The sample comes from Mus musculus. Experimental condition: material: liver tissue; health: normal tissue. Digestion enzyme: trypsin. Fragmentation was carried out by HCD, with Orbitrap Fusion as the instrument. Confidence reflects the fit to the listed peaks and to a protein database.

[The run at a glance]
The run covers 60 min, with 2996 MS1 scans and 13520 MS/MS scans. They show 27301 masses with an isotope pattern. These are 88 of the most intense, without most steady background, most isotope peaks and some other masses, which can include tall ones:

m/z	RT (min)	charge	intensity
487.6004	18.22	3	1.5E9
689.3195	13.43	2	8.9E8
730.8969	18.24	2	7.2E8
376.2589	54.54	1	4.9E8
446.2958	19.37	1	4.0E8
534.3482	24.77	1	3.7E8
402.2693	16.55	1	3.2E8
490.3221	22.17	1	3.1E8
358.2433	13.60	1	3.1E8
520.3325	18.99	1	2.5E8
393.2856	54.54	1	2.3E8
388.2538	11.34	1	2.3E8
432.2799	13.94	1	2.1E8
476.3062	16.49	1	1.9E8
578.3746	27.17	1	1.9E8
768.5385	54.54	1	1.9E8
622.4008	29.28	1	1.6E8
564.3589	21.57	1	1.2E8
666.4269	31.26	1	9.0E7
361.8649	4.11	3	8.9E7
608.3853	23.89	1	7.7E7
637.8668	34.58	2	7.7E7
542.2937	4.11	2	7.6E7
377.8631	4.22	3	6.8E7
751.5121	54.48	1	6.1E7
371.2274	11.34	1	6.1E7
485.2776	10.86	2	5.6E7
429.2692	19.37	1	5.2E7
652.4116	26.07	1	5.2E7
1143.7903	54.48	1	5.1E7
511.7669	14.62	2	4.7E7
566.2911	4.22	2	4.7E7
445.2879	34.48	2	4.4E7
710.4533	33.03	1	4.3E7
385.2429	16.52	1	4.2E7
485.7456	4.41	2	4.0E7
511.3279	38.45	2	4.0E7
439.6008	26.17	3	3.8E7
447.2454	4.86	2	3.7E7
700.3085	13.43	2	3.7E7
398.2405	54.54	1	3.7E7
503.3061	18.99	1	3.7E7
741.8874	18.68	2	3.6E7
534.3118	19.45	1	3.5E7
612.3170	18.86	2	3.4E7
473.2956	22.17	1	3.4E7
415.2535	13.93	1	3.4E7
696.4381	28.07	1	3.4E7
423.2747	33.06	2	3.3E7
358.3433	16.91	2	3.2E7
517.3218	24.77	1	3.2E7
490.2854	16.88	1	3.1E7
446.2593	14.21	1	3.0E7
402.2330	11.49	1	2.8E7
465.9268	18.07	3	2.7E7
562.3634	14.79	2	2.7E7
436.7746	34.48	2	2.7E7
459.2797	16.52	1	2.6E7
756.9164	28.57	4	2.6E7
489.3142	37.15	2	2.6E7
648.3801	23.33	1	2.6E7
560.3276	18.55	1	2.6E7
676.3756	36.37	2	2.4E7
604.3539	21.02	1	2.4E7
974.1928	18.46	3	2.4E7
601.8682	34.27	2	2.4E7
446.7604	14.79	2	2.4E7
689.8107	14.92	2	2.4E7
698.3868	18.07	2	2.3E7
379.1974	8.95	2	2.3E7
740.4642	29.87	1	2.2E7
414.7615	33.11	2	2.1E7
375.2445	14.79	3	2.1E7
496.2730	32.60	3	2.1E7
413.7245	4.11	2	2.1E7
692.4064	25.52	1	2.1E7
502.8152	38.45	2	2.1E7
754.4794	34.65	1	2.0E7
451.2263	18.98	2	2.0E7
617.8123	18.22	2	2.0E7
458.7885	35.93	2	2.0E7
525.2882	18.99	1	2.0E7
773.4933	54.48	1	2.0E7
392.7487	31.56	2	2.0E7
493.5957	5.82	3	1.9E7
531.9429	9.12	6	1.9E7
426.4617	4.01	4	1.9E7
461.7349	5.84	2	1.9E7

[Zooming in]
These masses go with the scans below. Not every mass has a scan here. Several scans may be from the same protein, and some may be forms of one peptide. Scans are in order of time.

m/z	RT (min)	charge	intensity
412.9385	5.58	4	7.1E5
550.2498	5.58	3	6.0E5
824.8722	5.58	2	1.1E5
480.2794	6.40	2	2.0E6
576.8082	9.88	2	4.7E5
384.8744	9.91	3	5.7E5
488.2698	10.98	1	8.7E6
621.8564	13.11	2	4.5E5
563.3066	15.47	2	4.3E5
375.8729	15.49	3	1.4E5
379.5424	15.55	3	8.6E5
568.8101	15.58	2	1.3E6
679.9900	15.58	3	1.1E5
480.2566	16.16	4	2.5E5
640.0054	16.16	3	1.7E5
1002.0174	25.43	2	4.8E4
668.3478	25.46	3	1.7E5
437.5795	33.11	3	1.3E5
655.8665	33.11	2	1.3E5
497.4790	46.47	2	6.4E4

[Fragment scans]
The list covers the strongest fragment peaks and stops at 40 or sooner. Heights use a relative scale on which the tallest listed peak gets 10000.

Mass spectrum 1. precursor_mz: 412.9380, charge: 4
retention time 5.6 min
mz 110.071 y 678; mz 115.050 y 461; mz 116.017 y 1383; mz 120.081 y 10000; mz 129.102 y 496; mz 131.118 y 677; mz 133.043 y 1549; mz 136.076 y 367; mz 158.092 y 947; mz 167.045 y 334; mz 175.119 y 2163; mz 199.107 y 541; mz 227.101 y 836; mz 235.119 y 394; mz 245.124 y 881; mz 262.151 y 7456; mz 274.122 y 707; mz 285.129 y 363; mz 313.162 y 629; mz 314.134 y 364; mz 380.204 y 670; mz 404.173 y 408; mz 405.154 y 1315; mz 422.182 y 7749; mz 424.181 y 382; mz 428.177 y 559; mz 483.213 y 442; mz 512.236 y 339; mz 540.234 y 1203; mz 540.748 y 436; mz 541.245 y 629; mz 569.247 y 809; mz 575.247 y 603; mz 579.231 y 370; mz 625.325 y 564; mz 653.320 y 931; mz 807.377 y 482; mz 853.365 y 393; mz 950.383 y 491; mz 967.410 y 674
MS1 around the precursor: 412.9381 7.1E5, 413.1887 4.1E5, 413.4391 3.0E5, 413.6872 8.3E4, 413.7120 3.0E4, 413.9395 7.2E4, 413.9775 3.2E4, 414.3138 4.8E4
Fragment ions: 175.119 (y1 +R), 262.151 (y2 +S), 422.182 (y3 +C(+57.02)), 569.247 (y4 +F), 285.129 (y4²⁺), 274.122 (b2 +IC(+57.02)), 653.320 (b4 +K(+114.04)H), 540.748 (b8²⁺), 158.092 (y1-NH3), 245.124 (y2-NH3), 404.173 (y3-H2O), 405.154 (y3-NH3), 625.325 (a4), 199.107 (int(PE-CO)), 227.101 (int(PE)), 235.119 (int(HP)), 314.134 (int(PES)), 380.204 (int(K(+114.04)H)), 428.177 (int(PESN)), 540.234 (int(C(+57.02)K(+114.04)H)), 575.247 (int(PESNF)), 110.071 (imm. H), 120.081 (imm. F), 133.043 (imm. C(cam))
Rank 1: IC(+57.02)K(+114.04)HPESNFC(+57.02)SR, probability 99%
From: Alcohol dehydrogenase 1 (Adh1, P00329)

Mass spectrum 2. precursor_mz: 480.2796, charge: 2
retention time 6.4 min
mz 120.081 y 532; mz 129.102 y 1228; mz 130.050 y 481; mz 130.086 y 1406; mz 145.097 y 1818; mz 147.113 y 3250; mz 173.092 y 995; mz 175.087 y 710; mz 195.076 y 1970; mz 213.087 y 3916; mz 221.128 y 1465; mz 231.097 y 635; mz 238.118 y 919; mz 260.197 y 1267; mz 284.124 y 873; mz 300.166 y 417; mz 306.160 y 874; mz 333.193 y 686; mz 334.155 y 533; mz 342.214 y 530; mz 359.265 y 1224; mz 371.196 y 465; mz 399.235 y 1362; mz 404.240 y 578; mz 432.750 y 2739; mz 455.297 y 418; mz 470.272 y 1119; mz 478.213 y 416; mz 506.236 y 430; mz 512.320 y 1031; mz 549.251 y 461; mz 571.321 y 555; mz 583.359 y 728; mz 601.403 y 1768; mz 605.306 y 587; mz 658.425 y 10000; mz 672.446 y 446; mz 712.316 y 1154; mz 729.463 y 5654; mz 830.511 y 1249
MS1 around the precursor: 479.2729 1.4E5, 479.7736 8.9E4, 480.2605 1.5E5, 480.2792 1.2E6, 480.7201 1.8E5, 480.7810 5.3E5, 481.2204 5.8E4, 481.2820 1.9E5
Fragment ions: 147.113 (y1 +K), 260.197 (y2 +I), 359.265 (y3 +V), 601.403 (y4 +K(+114.04)), 658.425 (y5 +G), 729.463 (y6 +A), 830.511 (y7 +T), 130.050 (b1 +(+42.01)-S), 231.097 (b2 +T), 129.102 (y1-H2O), 130.086 (y1-NH3), 213.087 (b2-H2O), 284.124 (b3-H2O), 145.097 (int(TA-CO)), 173.092 (int(TA)), 300.166 (int(GK(+114.04))), 342.214 (int(K(+114.04)V)), 399.235 (int(GK(+114.04)V)), 455.297 (int(K(+114.04)VI)), 470.272 (int(AGK(+114.04)V)), 512.320 (int(GK(+114.04)VI))
Rank 1: (+42.01)-STAGK(+114.04)VIK, probability 99%
From: Alcohol dehydrogenase 1 (Adh1, P00329)

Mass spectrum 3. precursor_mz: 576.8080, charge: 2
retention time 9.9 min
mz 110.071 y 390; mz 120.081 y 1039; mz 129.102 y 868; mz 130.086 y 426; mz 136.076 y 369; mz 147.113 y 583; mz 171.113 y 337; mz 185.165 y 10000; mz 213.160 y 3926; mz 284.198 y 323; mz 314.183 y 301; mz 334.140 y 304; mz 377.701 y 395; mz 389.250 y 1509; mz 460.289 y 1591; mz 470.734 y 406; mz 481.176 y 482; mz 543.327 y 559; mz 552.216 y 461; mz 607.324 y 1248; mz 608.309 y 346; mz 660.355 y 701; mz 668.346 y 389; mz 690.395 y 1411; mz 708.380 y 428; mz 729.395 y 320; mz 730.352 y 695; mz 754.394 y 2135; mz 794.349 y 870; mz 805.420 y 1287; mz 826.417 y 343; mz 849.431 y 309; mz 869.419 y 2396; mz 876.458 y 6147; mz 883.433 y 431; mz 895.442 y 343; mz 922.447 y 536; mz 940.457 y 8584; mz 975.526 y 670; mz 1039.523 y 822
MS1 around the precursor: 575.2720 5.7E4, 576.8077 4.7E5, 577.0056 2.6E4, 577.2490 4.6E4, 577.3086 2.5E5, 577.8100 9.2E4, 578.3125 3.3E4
Fragment ions: 147.113 (y1 +K), 389.250 (y2 +K(+114.04)), 460.289 (y3 +A), 607.324 (y4 +M(+15.99)), 754.394 (y5 +F), 377.701 (y5²⁺), 869.419 (y6 +D), 940.457 (y7 +A), 470.734 (y7²⁺), 1039.523 (y8 +V), 213.160 (b2 +LV), 284.198 (b3 +A), 129.102 (y1-H2O), 130.086 (y1-NH3), 543.327 (y4-CH4SO), 690.395 (y5-CH4SO), 805.420 (y6-CH4SO), 876.458 (y7-CH4SO), 922.447 (y7-H2O), 975.526 (y8-CH4SO), 185.165 (a2), 171.113 (int(VA)), 314.183 (int(AK(+114.04))), 334.140 (int(ADF)), 481.176 (int(ADFM(+15.99))), 120.081 (imm. F)
Rank 1: LVADFM(+15.99)AK(+114.04)K, probability 99%
From: Alcohol dehydrogenase 1 (Adh1, P00329)

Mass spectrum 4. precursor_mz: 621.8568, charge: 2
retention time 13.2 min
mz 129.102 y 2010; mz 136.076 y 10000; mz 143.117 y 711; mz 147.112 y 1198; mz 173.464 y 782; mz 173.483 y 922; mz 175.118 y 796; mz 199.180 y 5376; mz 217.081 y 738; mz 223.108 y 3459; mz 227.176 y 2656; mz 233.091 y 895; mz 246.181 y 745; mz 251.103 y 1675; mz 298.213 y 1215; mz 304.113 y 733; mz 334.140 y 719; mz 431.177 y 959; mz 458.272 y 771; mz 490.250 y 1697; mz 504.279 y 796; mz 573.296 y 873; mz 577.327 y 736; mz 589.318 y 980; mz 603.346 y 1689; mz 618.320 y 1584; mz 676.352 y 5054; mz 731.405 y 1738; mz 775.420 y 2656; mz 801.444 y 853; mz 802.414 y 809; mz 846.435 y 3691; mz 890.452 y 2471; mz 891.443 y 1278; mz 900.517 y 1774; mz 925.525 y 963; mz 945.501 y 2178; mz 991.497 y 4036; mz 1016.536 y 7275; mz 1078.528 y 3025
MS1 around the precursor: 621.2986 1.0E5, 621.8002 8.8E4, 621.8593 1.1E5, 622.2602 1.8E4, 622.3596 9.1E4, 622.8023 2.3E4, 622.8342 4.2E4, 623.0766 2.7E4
Fragment ions: 147.112 (y1 +K), 504.279 (y3 +K(+114.04)D), 618.320 (y4 +N), 731.405 (y5 +I), 846.435 (y6 +D), 945.501 (y7 +V), 1016.536 (y8 +A), 227.176 (b2 +II), 298.213 (b3 +A), 129.102 (y1-H2O), 199.180 (a2)
Rank 1: IIAVDINK(+114.04)DK, probability 99%
From: Alcohol dehydrogenase 1 (Adh1, P00329)
Further peaks fit a co-eluting peptide: YSTDVSVDEVK [z=2] - 246.181 (y2), 251.103 (b2), 490.250 (y4), 589.318 (y5), 676.352 (y6), 775.420 (y7), 890.452 (y8), 991.497 (y9), 1078.528 (y10)

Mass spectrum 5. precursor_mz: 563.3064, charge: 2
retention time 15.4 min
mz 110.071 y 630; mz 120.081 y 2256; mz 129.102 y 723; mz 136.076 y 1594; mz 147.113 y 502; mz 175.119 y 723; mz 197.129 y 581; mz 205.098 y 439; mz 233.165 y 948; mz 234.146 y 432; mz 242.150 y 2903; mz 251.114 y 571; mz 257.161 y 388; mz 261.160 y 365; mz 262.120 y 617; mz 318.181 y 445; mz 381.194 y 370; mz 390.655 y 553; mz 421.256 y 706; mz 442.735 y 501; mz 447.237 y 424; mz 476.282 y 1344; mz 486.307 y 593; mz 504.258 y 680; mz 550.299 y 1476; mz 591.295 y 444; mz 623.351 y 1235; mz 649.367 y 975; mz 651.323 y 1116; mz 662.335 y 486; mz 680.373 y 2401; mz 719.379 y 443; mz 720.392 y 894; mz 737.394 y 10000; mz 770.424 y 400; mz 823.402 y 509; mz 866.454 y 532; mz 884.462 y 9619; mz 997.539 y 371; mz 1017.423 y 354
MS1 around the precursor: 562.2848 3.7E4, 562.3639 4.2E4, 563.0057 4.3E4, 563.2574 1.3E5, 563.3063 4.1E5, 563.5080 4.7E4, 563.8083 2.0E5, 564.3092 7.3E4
Fragment ions: 147.113 (y1 +K), 234.146 (y2 +S), 476.282 (y3 +K(+114.04)), 623.351 (y4 +F), 680.373 (y5 +G), 737.394 (y6 +G), 884.462 (y7 +F), 442.735 (y7²⁺), 997.539 (y8 +I), 242.150 (b3 +GAI), 129.102 (y1-H2O), 719.379 (y6-H2O), 866.454 (y7-H2O), 205.098 (int(FG)), 233.165 (int(IF-CO)), 261.160 (int(IF)), 262.120 (int(FGG)), 318.181 (int(IFG)), 447.237 (int(GFK(+114.04))), 504.258 (int(GGFK(+114.04))), 120.081 (imm. F)
Rank 1: GAIFGGFK(+114.04)SK, probability 99%
From: Alcohol dehydrogenase 1 (Adh1, P00329)

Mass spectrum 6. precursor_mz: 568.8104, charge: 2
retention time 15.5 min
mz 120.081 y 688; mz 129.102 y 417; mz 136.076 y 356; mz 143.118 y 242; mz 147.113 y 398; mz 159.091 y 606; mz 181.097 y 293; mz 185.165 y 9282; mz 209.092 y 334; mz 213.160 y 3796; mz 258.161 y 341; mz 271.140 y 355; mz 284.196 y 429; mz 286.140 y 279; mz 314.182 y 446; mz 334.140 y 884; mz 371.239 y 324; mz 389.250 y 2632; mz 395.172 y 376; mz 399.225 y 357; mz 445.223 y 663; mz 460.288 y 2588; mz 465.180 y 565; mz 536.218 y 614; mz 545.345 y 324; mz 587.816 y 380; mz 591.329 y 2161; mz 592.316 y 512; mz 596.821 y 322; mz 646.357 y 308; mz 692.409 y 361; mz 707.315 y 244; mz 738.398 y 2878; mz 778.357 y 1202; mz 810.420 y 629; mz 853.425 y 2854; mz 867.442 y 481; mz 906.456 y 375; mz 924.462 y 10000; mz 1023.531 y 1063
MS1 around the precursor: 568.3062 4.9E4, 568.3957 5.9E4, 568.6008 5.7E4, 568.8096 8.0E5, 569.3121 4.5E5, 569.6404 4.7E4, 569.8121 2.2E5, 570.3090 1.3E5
Against scan 3, this peptide measures about 16.00 Da lighter. Shared peaks include that scan's b2, b3, y1, y2 and y3. Shifted by that mass: that scan's y4 to 591.329, y5 to 738.398, y6 to 853.425, y7 to 924.462, y8 to 1023.531.
Fragment ions: 147.113 (y1 +K), 389.250 (y2 +K(+114.04)), 460.288 (y3 +A), 591.329 (y4 +M), 738.398 (y5 +F), 853.425 (y6 +D), 924.462 (y7 +A), 1023.531 (y8 +V), 213.160 (b2 +LV), 284.196 (b3 +A), 399.225 (b4 +D), 129.102 (y1-H2O), 371.239 (y2-H2O), 906.456 (y7-H2O), 185.165 (a2), 286.140 (int(VAD)), 314.182 (int(AK(+114.04))), 334.140 (int(ADF)), 445.223 (int(MAK(+114.04))), 465.180 (int(ADFM)), 120.081 (imm. F)
Rank 1: LVADFMAK(+114.04)K, probability 99%
From: Alcohol dehydrogenase 1 (Adh1, P00329)

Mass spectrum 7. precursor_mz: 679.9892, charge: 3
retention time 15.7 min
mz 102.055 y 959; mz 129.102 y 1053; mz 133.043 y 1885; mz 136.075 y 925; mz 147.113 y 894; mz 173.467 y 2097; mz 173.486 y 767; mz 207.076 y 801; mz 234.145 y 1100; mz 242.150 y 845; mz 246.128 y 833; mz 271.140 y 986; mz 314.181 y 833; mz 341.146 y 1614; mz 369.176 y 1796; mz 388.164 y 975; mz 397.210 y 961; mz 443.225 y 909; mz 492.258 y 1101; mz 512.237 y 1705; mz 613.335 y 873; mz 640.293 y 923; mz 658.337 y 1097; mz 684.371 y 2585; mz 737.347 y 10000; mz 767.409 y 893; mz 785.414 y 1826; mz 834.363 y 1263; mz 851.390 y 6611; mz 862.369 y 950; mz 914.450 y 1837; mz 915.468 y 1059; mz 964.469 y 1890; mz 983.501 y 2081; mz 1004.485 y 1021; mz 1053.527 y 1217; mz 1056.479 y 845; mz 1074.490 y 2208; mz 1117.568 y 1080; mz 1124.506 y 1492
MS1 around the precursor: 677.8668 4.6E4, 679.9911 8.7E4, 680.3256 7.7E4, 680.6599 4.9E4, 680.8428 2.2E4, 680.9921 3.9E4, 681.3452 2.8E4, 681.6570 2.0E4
Fragment ions: 147.113 (y1 +K), 234.145 (y2 +S), 397.210 (y3 +Y), 512.237 (y4 +D), 640.293 (y5 +Q), 737.347 (y6 +P), 369.176 (y6²⁺), 851.390 (y7 +N), 964.469 (y8 +I), 1124.506 (y9 +C(+57.02)), 314.181 (b2 +AK(+114.04)), 443.225 (b3 +E), 613.335 (b5 +LG), 684.371 (b6 +A), 785.414 (b7 +T), 914.450 (b8 +E), 1074.490 (b9 +C(+57.02)), 129.102 (y1-H2O), 834.363 (y7-NH3), 767.409 (b7-H2O), 1056.479 (b9-H2O), 242.150 (int(LGA)), 341.146 (int(PQD)), 388.164 (int(C(+57.02)IN)), 102.055 (imm. E), 133.043 (imm. C(cam)), 136.075 (imm. Y)
Rank 1: AK(+114.04)ELGATEC(+57.02)INPQDYSK, probability 99%
From: Alcohol dehydrogenase 1 (Adh1, P00329)

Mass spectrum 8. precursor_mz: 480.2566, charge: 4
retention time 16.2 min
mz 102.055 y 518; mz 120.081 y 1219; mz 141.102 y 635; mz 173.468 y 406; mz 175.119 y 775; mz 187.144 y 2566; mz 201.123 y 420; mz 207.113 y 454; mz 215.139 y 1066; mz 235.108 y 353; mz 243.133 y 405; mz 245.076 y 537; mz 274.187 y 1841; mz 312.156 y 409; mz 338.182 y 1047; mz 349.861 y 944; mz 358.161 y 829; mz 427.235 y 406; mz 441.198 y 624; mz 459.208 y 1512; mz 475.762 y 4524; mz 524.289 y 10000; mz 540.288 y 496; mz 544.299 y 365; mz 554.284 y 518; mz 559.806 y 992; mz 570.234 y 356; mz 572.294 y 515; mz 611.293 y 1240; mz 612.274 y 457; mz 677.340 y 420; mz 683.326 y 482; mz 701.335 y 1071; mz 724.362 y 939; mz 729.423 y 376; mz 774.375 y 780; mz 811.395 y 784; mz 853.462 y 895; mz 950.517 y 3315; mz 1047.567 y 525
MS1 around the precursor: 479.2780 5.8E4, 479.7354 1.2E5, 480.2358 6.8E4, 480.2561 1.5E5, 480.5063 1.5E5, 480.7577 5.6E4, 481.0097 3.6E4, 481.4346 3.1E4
Fragment ions: 175.119 (y1 +R), 274.187 (y2 +V), 540.288 (y4 +HE), 853.462 (y6 +K(+114.04)A), 427.235 (y6²⁺), 950.517 (y7 +P), 475.762 (y7²⁺), 1047.567 (y8 +P), 524.289 (y8²⁺), 349.861 (y8³⁺), 559.806 (y9²⁺ +A), 215.139 (b2 +TI), 459.208 (b4 +ED), 572.294 (b5 +I), 701.335 (b6 +E), 441.198 (b4-H2O), 554.284 (b5-H2O), 683.326 (b6-H2O), 187.144 (a2), 544.299 (a5), 243.133 (int(IE)), 245.076 (int(ED)), 358.161 (int(IED)), 677.340 (int(PK(+114.04)AHE)), 102.055 (imm. E)
Rank 1: TIEDIEVAPPK(+114.04)AHEVR, probability 99%
From: Alcohol dehydrogenase 1 (Adh1, P00329)

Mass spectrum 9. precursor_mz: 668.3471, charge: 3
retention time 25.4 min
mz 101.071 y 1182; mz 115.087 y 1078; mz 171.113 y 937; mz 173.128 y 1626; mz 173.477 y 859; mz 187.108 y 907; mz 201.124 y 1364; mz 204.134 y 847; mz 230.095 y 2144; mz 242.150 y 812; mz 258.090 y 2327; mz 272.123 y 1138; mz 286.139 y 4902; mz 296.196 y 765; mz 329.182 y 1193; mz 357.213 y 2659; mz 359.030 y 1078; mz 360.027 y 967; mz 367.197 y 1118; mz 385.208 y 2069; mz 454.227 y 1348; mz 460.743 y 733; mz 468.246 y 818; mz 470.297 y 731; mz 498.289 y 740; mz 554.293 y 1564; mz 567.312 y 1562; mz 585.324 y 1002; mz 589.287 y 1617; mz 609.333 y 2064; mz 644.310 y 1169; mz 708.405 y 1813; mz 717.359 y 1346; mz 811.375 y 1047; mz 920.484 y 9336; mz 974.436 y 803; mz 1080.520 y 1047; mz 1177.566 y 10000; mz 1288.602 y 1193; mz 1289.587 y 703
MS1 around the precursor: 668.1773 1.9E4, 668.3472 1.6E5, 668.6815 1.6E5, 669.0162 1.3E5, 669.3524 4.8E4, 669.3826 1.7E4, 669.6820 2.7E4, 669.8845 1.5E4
Fragment ions: 204.134 (y2 +GK), 367.197 (y3 +Y), 609.333 (y4 +K(+114.04)), 708.405 (y5 +V), 920.484 (y7 +PD), 460.743 (y7²⁺), 1080.520 (y8 +C(+57.02)), 1177.566 (y9 +P), 589.287 (y9²⁺), 171.113 (b2 +LG), 286.139 (b3 +D), 385.208 (b4 +V), 498.289 (b5 +I), 585.324 (b6 +S), 187.108 (y2-NH3), 1288.602 (y10-NH3), 644.310 (y10-H2O²⁺), 567.312 (b6-H2O), 357.213 (a4), 470.297 (a5), 173.128 (int(IS-CO)), 201.124 (int(IS)), 230.095 (int(PC(+57.02)-CO)), 242.150 (int(IQ)), 258.090 (int(PC(+57.02))), 272.123 (int(GDV)), 329.182 (int(SIQ)), 554.293 (int(PDVK(+114.04))), 717.359 (int(PDVK(+114.04)Y)), 811.375 (int(PC(+57.02)PDVK(+114.04))), 101.071 (imm. Q)
Rank 1: LGDVISIQPC(+57.02)PDVK(+114.04)YGK, probability 99%
From: Transitional endoplasmic reticulum ATPase (Vcp, Q01853)

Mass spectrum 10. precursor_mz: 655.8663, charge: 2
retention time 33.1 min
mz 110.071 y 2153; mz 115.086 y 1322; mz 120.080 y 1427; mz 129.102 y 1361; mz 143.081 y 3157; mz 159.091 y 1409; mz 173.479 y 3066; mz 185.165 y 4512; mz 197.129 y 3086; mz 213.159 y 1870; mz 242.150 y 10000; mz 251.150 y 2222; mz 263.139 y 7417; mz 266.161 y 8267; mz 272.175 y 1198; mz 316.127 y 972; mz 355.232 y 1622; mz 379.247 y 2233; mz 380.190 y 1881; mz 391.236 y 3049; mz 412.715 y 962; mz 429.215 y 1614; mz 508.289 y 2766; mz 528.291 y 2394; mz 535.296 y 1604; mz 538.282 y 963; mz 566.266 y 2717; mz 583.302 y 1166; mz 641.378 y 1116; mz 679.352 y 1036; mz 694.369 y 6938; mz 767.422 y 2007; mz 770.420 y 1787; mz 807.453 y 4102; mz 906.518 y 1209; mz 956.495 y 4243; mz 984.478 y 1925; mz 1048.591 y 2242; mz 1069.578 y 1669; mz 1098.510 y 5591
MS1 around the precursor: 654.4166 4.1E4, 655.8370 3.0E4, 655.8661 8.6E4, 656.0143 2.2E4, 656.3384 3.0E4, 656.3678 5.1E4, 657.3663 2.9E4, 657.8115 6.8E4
Fragment ions: 263.139 (y2 +PF), 391.236 (y3 +K), 528.291 (y4 +H), 641.378 (y5 +L), 770.420 (y6 +E), 956.495 (y7 +W), 1069.578 (y8 +L), 535.296 (y8²⁺), 143.081 (b2 +AA), 242.150 (b3 +V), 355.232 (b4 +L), 1048.591 (b9), 115.086 (a2), 185.165 (int(VL-CO)), 213.159 (int(VL)), 251.150 (int(LH)), 266.161 (int(HK)), 316.127 (int(WE)), 379.247 (int(LHK)), 380.190 (int(ELH)), 429.215 (int(LWE)), 508.289 (int(ELHK)), 110.071 (imm. H), 120.080 (imm. F), 159.091 (imm. W)
Rank 1: AAVLWELHKPF, probability 99%
From: Alcohol dehydrogenase 1 (Adh1, P00329)

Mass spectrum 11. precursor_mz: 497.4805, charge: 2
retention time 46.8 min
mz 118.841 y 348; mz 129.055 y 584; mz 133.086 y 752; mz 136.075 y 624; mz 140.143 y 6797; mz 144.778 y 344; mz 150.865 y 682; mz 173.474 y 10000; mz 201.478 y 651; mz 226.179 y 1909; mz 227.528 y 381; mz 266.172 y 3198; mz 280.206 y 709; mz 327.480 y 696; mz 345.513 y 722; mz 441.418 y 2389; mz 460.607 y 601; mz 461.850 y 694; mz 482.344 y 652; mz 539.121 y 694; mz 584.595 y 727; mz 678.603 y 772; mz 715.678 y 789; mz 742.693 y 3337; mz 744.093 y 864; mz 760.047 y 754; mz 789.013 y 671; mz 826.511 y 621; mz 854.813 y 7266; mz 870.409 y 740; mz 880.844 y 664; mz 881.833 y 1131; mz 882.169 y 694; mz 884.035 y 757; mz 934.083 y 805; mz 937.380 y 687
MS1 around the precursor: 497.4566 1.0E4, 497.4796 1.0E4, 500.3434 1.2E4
Fragment ions: nothing assigned
Rank 1: none found

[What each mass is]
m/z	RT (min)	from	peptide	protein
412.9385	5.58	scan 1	IC(+57.02)K(+114.04)HPESNFC(+57.02)SR	Adh1
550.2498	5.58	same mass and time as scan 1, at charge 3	IC(+57.02)K(+114.04)HPESNFC(+57.02)SR	Adh1
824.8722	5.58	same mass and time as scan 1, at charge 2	IC(+57.02)K(+114.04)HPESNFC(+57.02)SR	Adh1
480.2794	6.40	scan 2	(+42.01)-STAGK(+114.04)VIK	Adh1
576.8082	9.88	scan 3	LVADFM(+15.99)AK(+114.04)K	Adh1
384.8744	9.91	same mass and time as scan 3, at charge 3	LVADFM(+15.99)AK(+114.04)K	Adh1
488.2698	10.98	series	likely an ethoxylated polymer, one of a series with steps of C2H4O	-
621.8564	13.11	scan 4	IIAVDINK(+114.04)DK	Adh1
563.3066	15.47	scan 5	GAIFGGFK(+114.04)SK	Adh1
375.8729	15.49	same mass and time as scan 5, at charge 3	GAIFGGFK(+114.04)SK	Adh1
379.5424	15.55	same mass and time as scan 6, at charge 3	LVADFMAK(+114.04)K	Adh1
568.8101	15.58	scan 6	LVADFMAK(+114.04)K	Adh1
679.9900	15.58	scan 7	AK(+114.04)ELGATEC(+57.02)INPQDYSK	Adh1
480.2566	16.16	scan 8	TIEDIEVAPPK(+114.04)AHEVR	Adh1
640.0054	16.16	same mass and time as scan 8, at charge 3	TIEDIEVAPPK(+114.04)AHEVR	Adh1
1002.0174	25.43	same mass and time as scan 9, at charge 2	LGDVISIQPC(+57.02)PDVK(+114.04)YGK	Vcp
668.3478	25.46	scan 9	LGDVISIQPC(+57.02)PDVK(+114.04)YGK	Vcp
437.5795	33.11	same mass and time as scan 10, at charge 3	AAVLWELHKPF	Adh1
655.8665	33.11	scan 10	AAVLWELHKPF	Adh1
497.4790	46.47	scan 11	not assigned	-

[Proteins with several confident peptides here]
- Scans 1, 2, 3, 4, 5, 6, 7, 8 and 10: 8 peptides of Alcohol dehydrogenase 1 (Adh1, P00329). These scans cover residues 2-9, 12-38, 103-114, 220-229, 233-249, 317-326 and 332-340 of its 375 residues.